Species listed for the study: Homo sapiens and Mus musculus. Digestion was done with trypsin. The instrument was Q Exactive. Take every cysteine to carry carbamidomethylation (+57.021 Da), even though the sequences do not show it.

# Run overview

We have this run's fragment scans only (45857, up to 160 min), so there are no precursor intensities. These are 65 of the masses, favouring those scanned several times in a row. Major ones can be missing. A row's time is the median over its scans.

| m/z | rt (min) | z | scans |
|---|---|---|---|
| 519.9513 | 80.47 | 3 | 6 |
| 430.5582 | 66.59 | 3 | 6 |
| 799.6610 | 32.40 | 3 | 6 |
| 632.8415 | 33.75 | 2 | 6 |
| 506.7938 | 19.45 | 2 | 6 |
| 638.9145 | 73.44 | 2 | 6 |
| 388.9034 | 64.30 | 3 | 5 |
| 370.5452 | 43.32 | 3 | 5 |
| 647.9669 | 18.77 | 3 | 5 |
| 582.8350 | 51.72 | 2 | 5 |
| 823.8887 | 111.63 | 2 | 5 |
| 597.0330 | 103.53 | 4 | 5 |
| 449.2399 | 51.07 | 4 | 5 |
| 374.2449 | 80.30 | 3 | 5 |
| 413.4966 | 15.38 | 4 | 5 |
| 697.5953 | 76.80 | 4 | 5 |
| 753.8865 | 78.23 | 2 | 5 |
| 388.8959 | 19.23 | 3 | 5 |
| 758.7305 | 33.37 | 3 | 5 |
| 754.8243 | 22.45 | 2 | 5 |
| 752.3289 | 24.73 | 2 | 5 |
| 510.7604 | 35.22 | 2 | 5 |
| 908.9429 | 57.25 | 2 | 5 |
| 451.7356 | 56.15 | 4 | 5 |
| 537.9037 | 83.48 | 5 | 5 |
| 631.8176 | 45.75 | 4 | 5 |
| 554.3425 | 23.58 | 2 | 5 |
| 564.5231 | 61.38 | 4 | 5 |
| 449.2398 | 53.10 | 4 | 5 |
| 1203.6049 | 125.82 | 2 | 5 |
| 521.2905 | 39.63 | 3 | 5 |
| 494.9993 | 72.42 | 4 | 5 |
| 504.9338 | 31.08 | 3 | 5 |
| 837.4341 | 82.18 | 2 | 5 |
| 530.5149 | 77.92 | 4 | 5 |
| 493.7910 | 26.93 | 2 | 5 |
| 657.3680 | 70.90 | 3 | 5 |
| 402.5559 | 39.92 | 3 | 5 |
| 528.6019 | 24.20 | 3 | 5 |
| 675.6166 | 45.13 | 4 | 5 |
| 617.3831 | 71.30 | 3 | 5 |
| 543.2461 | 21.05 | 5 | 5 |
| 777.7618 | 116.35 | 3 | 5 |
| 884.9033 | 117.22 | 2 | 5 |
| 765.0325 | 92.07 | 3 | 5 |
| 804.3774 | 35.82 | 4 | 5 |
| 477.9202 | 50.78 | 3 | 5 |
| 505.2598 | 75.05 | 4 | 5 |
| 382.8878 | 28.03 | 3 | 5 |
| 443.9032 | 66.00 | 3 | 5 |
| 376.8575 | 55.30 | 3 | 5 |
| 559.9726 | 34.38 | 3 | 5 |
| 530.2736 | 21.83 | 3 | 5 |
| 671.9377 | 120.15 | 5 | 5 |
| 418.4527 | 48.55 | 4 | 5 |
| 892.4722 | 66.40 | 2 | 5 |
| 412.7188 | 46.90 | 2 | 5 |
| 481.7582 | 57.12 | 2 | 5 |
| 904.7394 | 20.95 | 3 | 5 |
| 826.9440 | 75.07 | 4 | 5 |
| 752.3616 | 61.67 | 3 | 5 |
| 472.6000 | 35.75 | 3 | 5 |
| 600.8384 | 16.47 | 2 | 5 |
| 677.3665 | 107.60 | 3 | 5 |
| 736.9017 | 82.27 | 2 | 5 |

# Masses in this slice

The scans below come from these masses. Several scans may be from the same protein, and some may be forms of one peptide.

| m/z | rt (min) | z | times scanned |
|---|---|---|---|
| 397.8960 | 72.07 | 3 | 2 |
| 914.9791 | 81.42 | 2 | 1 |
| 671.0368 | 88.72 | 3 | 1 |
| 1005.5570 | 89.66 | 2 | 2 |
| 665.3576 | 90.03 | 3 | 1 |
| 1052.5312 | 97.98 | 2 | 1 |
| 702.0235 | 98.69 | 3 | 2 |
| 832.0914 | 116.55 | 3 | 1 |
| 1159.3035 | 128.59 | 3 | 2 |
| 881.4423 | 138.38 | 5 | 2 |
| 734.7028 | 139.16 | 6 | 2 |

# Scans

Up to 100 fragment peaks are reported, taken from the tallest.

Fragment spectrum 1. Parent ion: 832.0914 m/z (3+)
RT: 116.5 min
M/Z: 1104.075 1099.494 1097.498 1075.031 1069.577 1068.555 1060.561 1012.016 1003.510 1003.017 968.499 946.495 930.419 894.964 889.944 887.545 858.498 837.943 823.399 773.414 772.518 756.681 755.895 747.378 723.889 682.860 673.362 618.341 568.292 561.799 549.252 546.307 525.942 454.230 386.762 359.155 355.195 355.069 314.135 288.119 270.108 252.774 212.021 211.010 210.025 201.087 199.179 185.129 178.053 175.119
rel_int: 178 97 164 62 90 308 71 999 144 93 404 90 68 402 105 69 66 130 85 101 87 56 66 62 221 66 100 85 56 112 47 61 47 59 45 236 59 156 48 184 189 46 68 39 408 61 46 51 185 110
Fragment assignments: y1 +R = 175.119 | y6 = 772.518 | y6(2+) = 386.762 | y7 +D = 887.545 | y12(2+) = 673.362 | y13(2+) +T = 723.889 | y14(2+) +V = 773.414 | y15(2+) +E = 837.943 | y16(2+) +N = 894.964 | y17(2+) +F = 968.499 | y18(2+) +S = 1012.016 | y19(2+) +L = 1068.555 | y20(2+) +A = 1104.075 | b3 +ASE = 288.119 | b4 +A = 359.155 | y18-H2O(2+) = 1003.017 | y18-NH3(2+) = 1003.510 | b3-H2O = 270.108 | b5-H2O = 454.230 | internal AL = 185.129 | internal EA = 201.087
Rank 1: ASEALSFNEVTSGAQDDLRKVTR (prob. 0.99)

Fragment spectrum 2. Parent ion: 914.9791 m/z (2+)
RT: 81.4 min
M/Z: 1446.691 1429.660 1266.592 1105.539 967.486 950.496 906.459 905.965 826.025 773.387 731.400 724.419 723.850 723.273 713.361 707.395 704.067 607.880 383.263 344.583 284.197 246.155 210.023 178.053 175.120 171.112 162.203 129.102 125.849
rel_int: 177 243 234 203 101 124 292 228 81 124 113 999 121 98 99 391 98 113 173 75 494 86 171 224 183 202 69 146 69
Fragment assignments: y1 +R = 175.120 | y2 +A = 246.155 | y7 = 724.419 | y13 = 1446.691 | y13(2+) = 723.850 | y14(2+) +V = 773.387 | b2 +VA = 171.112 | b3 +L = 284.197 | b4 +V = 383.263 | b7 +YGQ = 731.400 | b10 +MNE = 1105.539 | y7-NH3 = 707.395 | y9-NH3 = 950.496 | y12-NH3 = 1266.592 | y13-NH3 = 1429.660 | precursor-H2O(2+) = 905.965 | precursor-NH3(2+) = 906.459
Rank 1: VALVYGQMNEPPGARAR (prob. 0.90)

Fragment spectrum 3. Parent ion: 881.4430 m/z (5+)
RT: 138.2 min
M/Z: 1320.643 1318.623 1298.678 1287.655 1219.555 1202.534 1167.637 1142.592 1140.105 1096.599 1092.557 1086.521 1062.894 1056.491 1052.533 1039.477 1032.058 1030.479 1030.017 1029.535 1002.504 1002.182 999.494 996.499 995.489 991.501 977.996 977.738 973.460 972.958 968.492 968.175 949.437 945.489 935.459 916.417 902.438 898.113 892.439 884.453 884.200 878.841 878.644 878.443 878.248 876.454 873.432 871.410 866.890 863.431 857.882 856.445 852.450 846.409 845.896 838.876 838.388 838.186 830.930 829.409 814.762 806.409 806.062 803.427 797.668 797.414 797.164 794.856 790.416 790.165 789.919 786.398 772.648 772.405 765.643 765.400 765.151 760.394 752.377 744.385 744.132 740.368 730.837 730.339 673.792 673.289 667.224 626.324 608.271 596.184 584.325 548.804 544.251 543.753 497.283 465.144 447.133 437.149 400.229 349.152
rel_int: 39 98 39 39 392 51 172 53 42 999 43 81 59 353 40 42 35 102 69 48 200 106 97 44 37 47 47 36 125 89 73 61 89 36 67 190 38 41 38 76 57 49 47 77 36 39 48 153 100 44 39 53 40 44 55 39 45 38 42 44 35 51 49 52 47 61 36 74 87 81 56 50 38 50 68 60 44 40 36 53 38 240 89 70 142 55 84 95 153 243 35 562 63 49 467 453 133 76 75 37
Fragment assignments: y4 = 400.229 | y5 +P = 497.283 | y6 +E = 626.324 | y7 +N = 740.368 | y8 +M = 871.410 | y10 +GQ = 1056.491 | y11 +Y = 1219.555 | y12 +V = 1318.623 | y20(2+) = 1052.533 | y36(3+) = 1320.643 | b6 = 673.289 | b8 +LY = 949.437 | b9(2+) +H = 543.753 | b10(2+) +E = 608.271 | b11(2+) +M = 673.792 | b12(2+) +I = 730.339 | b13(2+) +E = 794.856 | b15(2+) +SG = 866.890 | b16(2+) +V = 916.417 | b17(2+) +I = 972.958 | b19(2+) +NL = 1086.521 | b22(3+) +KDA = 829.409 | b27(3+) = 991.501 | y10-NH3 = 1039.477 | y11-NH3 = 1202.534 | y16-H2O(2+) = 856.445 | b15-H2O(2+) = 857.882 | internal YGQ = 349.152 | b9(2+)+i = 544.251 | b12(2+)+i = 730.837 | b17(2+)+i = 973.460
Rank 1: TREGNDLYHEMIESGVINLKDATSKVALVYGQMNEPPGAR (prob. 0.99)

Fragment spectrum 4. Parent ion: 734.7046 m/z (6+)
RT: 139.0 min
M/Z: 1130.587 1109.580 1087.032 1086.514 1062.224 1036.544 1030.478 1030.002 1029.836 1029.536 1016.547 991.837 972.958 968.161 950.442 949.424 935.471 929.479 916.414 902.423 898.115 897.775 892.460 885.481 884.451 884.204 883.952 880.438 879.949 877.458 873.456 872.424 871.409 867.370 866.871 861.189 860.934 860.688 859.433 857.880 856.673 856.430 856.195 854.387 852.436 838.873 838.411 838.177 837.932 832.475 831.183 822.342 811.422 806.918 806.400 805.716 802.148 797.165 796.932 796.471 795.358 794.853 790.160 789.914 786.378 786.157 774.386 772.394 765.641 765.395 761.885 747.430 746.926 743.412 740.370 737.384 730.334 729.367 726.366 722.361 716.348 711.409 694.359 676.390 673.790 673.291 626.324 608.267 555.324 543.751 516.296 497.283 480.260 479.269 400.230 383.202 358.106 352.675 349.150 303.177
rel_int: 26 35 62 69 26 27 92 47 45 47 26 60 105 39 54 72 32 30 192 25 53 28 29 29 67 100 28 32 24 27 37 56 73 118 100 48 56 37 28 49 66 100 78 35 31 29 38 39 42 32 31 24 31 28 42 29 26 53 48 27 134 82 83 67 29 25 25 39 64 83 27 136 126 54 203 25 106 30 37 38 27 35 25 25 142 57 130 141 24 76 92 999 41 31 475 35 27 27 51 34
The same neutral mass as scan 3, in a different charge state. The peaks in common include scan 3's b15(2+), b16(2+), b17(2+), y4, y5, y6, y7 and y8.
Fragment assignments: y3 +GAR = 303.177 | y4 +P = 400.230 | y5 +P = 497.283 | y6 +E = 626.324 | y7 +N = 740.370 | y8 +M = 871.409 | y13(2+) = 716.348 | b6 = 673.291 | b7 +L = 786.378 | b8 +Y = 949.424 | b9 +H = 1086.514 | b9(2+) = 543.751 | b10(2+) +E = 608.267 | b11(2+) +M = 673.790 | b12(2+) +I = 730.334 | b13(2+) +E = 794.853 | b15(2+) +SG = 866.871 | b16(2+) +V = 916.414 | b17(2+) +I = 972.958 | b21(3+) = 805.716 | b29(3+) = 1062.224 | y4-NH3 = 383.202 | y5-NH3 = 480.260 | y7-H2O = 722.361 | y8-NH3 = 854.387 | b15-H2O(2+) = 857.880 | internal YGQ = 349.150 | b13(2+)+i = 795.358 | b15(2+)+i = 867.370
Rank 1: TREGNDLYHEMIESGVINLKDATSKVALVYGQMNEPPGAR (prob. 0.99)

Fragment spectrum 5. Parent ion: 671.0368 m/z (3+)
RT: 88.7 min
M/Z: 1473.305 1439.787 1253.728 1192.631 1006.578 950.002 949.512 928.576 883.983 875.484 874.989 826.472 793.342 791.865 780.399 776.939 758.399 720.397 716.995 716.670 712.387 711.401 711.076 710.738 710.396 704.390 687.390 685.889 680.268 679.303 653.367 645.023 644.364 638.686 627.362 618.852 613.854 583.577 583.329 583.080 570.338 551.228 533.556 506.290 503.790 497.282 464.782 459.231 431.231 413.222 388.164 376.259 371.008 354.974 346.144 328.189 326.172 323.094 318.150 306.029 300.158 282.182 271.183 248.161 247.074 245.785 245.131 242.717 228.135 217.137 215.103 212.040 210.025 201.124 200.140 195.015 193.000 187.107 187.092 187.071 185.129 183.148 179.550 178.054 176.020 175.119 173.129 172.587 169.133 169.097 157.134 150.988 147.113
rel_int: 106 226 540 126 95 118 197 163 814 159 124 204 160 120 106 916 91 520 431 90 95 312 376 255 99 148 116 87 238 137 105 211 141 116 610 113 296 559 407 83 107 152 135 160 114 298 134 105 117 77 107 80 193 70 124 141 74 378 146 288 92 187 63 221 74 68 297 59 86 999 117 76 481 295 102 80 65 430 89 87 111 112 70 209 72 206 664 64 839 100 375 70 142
Fragment assignments: y1 +K = 147.113 | y2 +T = 248.161 | y3 +K = 376.259 | y8 = 928.576 | y8(2+) = 464.782 | y11 +PID = 1253.728 | y11(2+) = 627.362 | y13 +GE = 1439.787 | y13(2+) = 720.397 | y14(2+) +I = 776.939 | y15(2+) +V = 826.472 | y16(2+) +N[Deamidated] = 883.983 | y17(2+) +M = 949.512 | b2 +IM = 245.131 | b4 +N[Deamidated]V = 459.231 | y11-NH3(2+) = 618.852 | y13-H2O(2+) = 711.401 | y16-H2O(2+) = 874.989 | y16-NH3(2+) = 875.484 | a2 = 217.137 | a4 = 431.231 | internal IGE = 300.158 | internal PID = 326.172 | internal N[Deamidated]VI = 328.189 | internal MN[Deamidated]V = 346.144
Rank 1: IMN[Deamidated]VIGEPIDERGPIKTK (prob. 0.99)

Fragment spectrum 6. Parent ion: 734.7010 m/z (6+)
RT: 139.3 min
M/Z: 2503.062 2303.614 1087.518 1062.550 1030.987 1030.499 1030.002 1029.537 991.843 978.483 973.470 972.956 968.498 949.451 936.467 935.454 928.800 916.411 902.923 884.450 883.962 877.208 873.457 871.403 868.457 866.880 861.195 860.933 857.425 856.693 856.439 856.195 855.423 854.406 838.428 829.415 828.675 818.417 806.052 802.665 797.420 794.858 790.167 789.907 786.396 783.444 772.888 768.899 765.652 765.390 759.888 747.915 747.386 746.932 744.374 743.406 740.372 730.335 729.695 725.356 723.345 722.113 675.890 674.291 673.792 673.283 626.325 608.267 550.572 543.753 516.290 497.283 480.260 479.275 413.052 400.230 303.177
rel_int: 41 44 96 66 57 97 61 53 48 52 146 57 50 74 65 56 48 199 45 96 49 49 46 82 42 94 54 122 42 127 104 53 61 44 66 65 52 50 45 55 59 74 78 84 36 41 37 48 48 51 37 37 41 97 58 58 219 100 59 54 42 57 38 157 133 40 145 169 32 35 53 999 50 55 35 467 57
Same neutral mass as scan 3, in a different charge state. Shared peaks include scan 3's b16(2+), b17(2+), b22(3+), y4, y5, y6, y7 and y8.
Fragment assignments: y3 +GAR = 303.177 | y4 +P = 400.230 | y5 +P = 497.283 | y6 +E = 626.325 | y7 +N = 740.372 | y8 +M = 871.403 | b6 = 673.283 | b8 +LY = 949.451 | b9(2+) +H = 543.753 | b10(2+) +E = 608.267 | b11(2+) +M = 673.792 | b12(2+) +I = 730.335 | b13(2+) +E = 794.858 | b15(2+) +SG = 866.880 | b16(2+) +V = 916.411 | b17(2+) +I = 972.956 | b22(3+) = 829.415 | y5-NH3 = 480.260 | y7-NH3 = 723.345 | y16-H2O(2+) = 856.439 | b11(2+)+i = 674.291
Rank 1: TREGNDLYHEMIESGVINLKDATSKVALVYGQMNEPPGAR (prob. 0.90)

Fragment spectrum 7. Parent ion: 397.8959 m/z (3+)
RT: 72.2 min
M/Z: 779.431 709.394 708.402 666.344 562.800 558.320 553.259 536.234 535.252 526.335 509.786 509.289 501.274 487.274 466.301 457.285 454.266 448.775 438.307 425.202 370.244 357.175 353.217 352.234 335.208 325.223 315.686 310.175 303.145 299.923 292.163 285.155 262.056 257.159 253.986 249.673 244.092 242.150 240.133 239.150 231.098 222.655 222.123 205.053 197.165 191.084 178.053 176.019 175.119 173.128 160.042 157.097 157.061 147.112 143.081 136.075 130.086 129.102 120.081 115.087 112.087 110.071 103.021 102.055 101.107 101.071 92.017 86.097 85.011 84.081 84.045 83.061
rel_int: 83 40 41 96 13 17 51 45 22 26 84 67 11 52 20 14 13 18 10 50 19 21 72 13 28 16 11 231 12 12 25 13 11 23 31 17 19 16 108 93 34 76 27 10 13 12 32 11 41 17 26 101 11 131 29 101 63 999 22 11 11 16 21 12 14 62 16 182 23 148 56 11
Fragment assignments: y1 +K = 147.112 | y2 +Y = 310.175 | y3 +D = 425.202 | y4 +Q = 553.259 | y5 +L = 666.344 | y6 +I = 779.431 | y7(2+) +K = 454.266 | b2 +GV = 157.097 | b3 +Q = 285.155 | b5 +KI = 526.335 | y1-NH3 = 130.086 | y2-H2O = 292.163 | y4-H2O = 535.252 | y4-NH3 = 536.234 | y8-H2O(2+) = 509.289 | a2 = 129.102 | a3 = 257.159 | internal LQ = 242.150 | internal QD = 244.092 | internal LQD = 357.175 | internal QKI = 370.244 | imm(Q-NH3) = 84.045 | imm(K-NH3) = 84.081 | imm(L/I) = 86.097 | imm(Q) = 101.071 | imm(K) = 101.107 | imm(Y) = 136.075 | y8-H2O(2+)+i = 509.786
Rank 1: GVQKILQDYK (prob. 0.99)

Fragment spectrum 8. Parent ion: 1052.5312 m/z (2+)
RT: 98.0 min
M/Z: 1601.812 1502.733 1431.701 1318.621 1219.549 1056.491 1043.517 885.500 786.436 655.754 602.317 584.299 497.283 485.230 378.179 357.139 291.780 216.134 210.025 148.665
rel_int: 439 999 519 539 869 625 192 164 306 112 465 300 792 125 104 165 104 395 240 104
Against scan 3, this peptide measures about 2299.13 Da lighter. Recurring here: scan 3's y5, y10, y11 and y12.
Fragment assignments: y5 = 497.283 | y10 = 1056.491 | y11 +Y = 1219.549 | y12 +V = 1318.621 | y13 +L = 1431.701 | y14 +A = 1502.733 | y15 +V = 1601.812 | b6 = 602.317 | b8 +AL = 786.436 | b9 +V = 885.500 | b4-H2O = 357.139 | b5-H2O = 485.230 | b6-H2O = 584.299 | precursor-H2O(2+) = 1043.517 | internal SK = 216.134
Rank 1: DATSKVALVYGQMNEPPGAR (prob. 0.90)

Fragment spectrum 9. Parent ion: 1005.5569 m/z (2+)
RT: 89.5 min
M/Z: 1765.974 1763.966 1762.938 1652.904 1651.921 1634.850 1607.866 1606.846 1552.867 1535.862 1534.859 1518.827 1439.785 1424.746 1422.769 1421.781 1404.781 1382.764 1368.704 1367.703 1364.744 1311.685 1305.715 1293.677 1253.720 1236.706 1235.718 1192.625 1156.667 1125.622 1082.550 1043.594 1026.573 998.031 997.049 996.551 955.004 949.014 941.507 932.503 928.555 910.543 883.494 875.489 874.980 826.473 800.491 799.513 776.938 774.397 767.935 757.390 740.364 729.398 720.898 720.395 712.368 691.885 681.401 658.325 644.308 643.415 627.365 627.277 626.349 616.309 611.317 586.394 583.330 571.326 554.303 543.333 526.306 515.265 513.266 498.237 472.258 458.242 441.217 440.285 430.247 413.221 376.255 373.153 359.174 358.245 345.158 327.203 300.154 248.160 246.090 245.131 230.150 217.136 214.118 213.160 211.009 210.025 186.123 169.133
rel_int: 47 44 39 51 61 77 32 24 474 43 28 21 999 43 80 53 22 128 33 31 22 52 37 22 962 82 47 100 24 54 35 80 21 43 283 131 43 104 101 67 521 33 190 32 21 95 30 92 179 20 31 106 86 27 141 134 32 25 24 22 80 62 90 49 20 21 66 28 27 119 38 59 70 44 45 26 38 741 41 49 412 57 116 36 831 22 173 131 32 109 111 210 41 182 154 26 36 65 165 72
Relative to scan 5, the neutral mass is about 0.99 Da lighter. Recurring here: that scan's y3, y8, y11, y11(2+), y13, y13(2+), y14(2+) and y15(2+). Moved by the same mass, divided by the ion's charge: that scan's b4 to 458.242, y16(2+) to 883.494, y17(2+) to 949.014.
Fragment assignments: y2 +TK = 248.160 | y3 +K = 376.255 | y5 +PI = 586.394 | y6 +G = 643.415 | y7 +R = 799.513 | y8 +E = 928.555 | y10 +ID = 1156.667 | y11 +P = 1253.720 | y11(2+) = 627.365 | y12 +E = 1382.764 | y12(2+) = 691.885 | y13 +G = 1439.785 | y13(2+) = 720.395 | y14 +I = 1552.867 | y14(2+) = 776.938 | y15(2+) +V = 826.473 | y16 +N = 1765.974 | y16(2+) = 883.494 | y17(2+) +M = 949.014 | b2 +IM = 245.131 | b3 +N = 359.174 | b4 +V = 458.242 | b5 +I = 571.326 | b7 +GE = 757.390 | b10 +PID = 1082.550 | b12 +ER = 1367.703 | b15 +GPI = 1634.850 | b16 +K = 1762.938 | b17(2+) +T = 932.503 | y2-H2O = 230.150 | y3-H2O = 358.245 | y8-H2O = 910.543 | y11-H2O = 1235.718 | y12-H2O = 1364.744 | y13-H2O = 1421.781 | y13-NH3 = 1422.769 | y14-H2O = 1534.859 | y14-H2O(2+) = 767.935 | y16-NH3(2+) = 874.980 | b4-NH3 = 441.217 | b5-NH3 = 554.303 | b6-NH3 = 611.317 | b7-NH3 = 740.364 | a2 = 217.136 | a4 = 430.247 | a5 = 543.333 | a7 = 729.398 | precursor-H2O(2+) = 996.551 | precursor-NH3(2+) = 997.049 | internal NV-CO = 186.123 | internal VI = 213.160 | internal NV = 214.118 | internal MN = 246.090 | internal IGE = 300.154 | internal NVI = 327.203 | internal MNV = 345.158 | internal PIKT = 440.285 | y13(2+)+i = 720.898 | y16-NH3(2+)+i = 875.489 | b12+i = 1368.704 | y14-H2O+i = 1535.862
Rank 1: IMNVIGEPIDERGPIKTK (prob. 0.99)

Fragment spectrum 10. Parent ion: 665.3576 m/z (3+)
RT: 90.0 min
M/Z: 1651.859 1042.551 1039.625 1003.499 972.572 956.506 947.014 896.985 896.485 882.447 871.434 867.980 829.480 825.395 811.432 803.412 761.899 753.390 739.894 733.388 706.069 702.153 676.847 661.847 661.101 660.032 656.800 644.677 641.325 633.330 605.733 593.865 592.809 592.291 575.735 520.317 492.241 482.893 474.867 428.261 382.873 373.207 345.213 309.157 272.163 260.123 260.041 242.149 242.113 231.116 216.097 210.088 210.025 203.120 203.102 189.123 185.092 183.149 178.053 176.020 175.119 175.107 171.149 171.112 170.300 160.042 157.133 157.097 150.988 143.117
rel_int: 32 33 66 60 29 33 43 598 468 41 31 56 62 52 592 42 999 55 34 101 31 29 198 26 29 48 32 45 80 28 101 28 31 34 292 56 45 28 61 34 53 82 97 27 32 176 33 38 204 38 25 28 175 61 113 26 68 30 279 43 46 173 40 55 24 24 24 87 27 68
Fragment assignments: y1 +R = 175.119 | y10(2+) = 641.325 | y11(2+) +A = 676.847 | y12(2+) +L = 733.388 | y13(2+) +G = 761.899 | y14(2+) +V = 811.432 | y15(2+) +L = 867.980 | y16(2+) +G = 896.485 | y17(2+) +T = 947.014 | b2 +TT = 203.102 | b3 +G = 260.123 | b4 +L = 373.207 | y13-NH3(2+) = 753.390 | b2-H2O = 185.092 | b3-H2O = 242.113 | a2 = 175.107 | a4 = 345.213 | internal GL-CO = 143.117 | internal VG = 157.097 | internal GL = 171.112 | internal NT = 216.097 | internal GLA = 242.149 | internal TGL = 272.163 | y16(2+)+i = 896.985
Rank 1: TTGLVGLAVCNTPHERLR (prob. 0.99)

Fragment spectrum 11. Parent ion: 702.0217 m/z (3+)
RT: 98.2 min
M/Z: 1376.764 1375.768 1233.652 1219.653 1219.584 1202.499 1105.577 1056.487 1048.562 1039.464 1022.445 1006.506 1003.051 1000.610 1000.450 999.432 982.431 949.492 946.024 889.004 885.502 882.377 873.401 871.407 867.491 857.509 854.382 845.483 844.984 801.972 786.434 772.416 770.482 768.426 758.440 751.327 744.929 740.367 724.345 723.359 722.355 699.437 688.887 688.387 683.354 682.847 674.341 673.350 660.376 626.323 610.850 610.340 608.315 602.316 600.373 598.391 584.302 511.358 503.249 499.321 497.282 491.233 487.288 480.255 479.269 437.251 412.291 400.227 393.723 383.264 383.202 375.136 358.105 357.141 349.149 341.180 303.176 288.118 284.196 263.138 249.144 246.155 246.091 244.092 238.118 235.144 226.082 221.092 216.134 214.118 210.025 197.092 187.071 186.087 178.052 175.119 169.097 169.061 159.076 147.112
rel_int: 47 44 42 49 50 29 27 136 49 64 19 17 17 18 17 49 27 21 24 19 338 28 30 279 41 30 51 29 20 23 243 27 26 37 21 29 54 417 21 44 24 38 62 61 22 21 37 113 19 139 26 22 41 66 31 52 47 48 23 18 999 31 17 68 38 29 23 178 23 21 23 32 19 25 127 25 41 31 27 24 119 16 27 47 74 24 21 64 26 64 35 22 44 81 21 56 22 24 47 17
The same neutral mass as scan 8, in a different charge state and at about the same time. Shared peaks include scan 8's b6, b8, b9, y5 and y10.
Fragment assignments: y1 +R = 175.119 | y2 +A = 246.155 | y3 +G = 303.176 | y4 +P = 400.227 | y5 +P = 497.282 | y5(2+) = 249.144 | y6 +E = 626.323 | y7 +N = 740.367 | y8 +M = 871.407 | y10 +GQ = 1056.487 | b2 +DA = 187.071 | b3 +T = 288.118 | b5 +SK = 503.249 | b6 +V = 602.316 | b7 +A = 673.350 | b8 +L = 786.434 | b8(2+) = 393.723 | b9 +V = 885.502 | b10 +Y = 1048.562 | b11 +G = 1105.577 | b12 +Q = 1233.652 | b13(2+) +M = 682.847 | y4-NH3 = 383.202 | y5-NH3 = 480.255 | y6-H2O = 608.315 | y7-H2O = 722.355 | y8-NH3 = 854.382 | y9-NH3 = 982.431 | y9-H2O(2+) = 491.233 | y10-NH3 = 1039.464 | b2-H2O = 169.061 | b4-H2O = 357.141 | b6-H2O = 584.302 | b8-H2O = 768.426 | b9-H2O = 867.491 | a2 = 159.076 | a8 = 758.440 | a9 = 857.509 | internal GQ = 186.087 | internal SK = 216.134 | internal YG = 221.092 | internal NE-H2O = 226.082 | internal VY-CO = 235.144 | internal NE = 244.092 | internal MN = 246.091 | internal VY = 263.138 | internal VAL = 284.196 | internal YGQ = 349.149 | internal VALV = 383.264 | internal KVAL = 412.291 | b13(2+)+i = 683.354
Rank 1: DATSKVALVYGQMNEPPGAR (prob. 0.99)

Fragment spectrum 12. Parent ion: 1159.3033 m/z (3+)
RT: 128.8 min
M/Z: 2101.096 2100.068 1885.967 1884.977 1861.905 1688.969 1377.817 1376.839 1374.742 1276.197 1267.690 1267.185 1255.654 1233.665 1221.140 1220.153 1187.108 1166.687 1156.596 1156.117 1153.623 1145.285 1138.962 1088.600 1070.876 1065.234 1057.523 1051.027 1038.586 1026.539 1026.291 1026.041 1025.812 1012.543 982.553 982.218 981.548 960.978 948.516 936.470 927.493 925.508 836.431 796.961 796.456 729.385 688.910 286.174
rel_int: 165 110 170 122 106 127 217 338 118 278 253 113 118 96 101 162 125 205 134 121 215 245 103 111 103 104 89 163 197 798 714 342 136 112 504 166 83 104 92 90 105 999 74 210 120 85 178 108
Fragment assignments: y7 = 729.385 | y9 +PV = 925.508 | y10 +I = 1038.586 | y11 +K = 1166.687 | y13(2+) +PI = 688.910 | y16(2+) +SGA = 796.456 | b3 +TIA = 286.174 | b18 = 1884.977 | b21 +SGA = 2100.068 | b25(2+) = 1276.197 | b25-H2O(2+) = 1267.185 | b25-NH3(2+) = 1267.690 | precursor-NH3(3+) = 1153.623 | y16(2+)+i = 796.961 | b18+i = 1885.967
Rank 1: TIAMDGTEGLVRGQKVLDSGAPIKIPVGPETLGR (prob. 0.60)

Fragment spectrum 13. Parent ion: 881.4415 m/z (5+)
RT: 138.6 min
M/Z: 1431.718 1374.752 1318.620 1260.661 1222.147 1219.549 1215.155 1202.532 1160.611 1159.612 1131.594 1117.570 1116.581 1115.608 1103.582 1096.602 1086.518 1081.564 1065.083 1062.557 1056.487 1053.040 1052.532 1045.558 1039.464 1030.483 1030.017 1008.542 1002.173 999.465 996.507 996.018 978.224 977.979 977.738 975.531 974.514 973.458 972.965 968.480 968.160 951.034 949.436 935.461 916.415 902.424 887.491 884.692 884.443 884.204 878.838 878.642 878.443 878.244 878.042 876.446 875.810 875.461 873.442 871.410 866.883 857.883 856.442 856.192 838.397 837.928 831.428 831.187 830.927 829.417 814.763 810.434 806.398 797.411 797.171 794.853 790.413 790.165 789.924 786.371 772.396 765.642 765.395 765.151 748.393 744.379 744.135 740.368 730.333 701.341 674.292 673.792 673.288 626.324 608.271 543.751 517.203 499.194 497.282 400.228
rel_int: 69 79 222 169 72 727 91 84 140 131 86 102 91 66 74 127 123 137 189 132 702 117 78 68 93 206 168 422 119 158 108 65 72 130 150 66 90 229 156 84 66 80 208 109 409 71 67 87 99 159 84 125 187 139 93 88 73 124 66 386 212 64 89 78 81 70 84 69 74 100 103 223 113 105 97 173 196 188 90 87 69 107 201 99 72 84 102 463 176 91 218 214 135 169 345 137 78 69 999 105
The same precursor as scan 3 and at about the same time. The peaks in common include scan 3's y5, y6, y7, y8, y10, y11, y12 and y20(2+).
Fragment assignments: y4 = 400.228 | y5 +P = 497.282 | y6 +E = 626.324 | y7 +N = 740.368 | y8 +M = 871.410 | y9 +Q = 999.465 | y10 +G = 1056.487 | y11 +Y = 1219.549 | y12 +V = 1318.620 | y20(2+) = 1052.532 | y21(2+) +K = 1116.581 | b6 = 673.288 | b7 +L = 786.371 | b8 +Y = 949.436 | b9(2+) +H = 543.751 | b10(2+) +E = 608.271 | b11(2+) +M = 673.792 | b12(2+) +I = 730.333 | b13(2+) +E = 794.853 | b15(2+) +SG = 866.883 | b16(2+) +V = 916.415 | b17(2+) +I = 972.965 | y10-NH3 = 1039.464 | y11-NH3 = 1202.532 | y16-H2O(2+) = 856.442 | b15-H2O(2+) = 857.883 | precursor-NH3(5+) = 878.042 | b11(2+)+i = 674.292 | precursor-NH3(5+)+i = 878.244 | precursor-NH3(5+)+2i = 878.443 | precursor-NH3(5+)+3i = 878.642 | b17(2+)+i = 973.458 | y20(2+)+i = 1053.040
Rank 1: TREGNDLYHEMIESGVINLKDATSKVALVYGQMNEPPGAR (prob. 0.99)

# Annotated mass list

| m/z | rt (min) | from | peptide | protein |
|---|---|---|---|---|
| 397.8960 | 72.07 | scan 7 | GVQKILQDYK | ATP5F1B |
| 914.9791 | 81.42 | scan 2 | VALVYGQMNEPPGARAR | ATP5F1B |
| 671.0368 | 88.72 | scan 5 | IMN[Deamidated]VIGEPIDERGPIKTK | ATP5F1B |
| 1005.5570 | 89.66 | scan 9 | IMNVIGEPIDERGPIKTK | ATP5F1B |
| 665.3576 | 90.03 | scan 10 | TTGLVGLAVCNTPHERLR | NDUFA5 |
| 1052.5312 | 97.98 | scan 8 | DATSKVALVYGQMNEPPGAR | ATP5F1B |
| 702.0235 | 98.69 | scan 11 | DATSKVALVYGQMNEPPGAR | ATP5F1B |
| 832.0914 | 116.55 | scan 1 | ASEALSFNEVTSGAQDDLRKVTR | SPG7 |
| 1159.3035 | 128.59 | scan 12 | TIAMDGTEGLVRGQKVLDSGAPIKIPVGPETLGR (uncertain) | ATP5F1B, if the peptide is right |
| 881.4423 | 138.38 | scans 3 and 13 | TREGNDLYHEMIESGVINLKDATSKVALVYGQMNEPPGAR | ATP5F1B |
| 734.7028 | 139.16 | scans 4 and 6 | TREGNDLYHEMIESGVINLKDATSKVALVYGQMNEPPGAR | ATP5F1B |

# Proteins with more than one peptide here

- Scans 2, 3, 4, 5, 6, 7, 8, 9, 11 and 13: 5 peptides of ATP synthase F(1) complex subunit beta, mitochondrial (ATP5F1B, P06576). These scans cover residues 144-161, 240-281 and 423-432 of its 529 residues. Scan 12 may belong here too.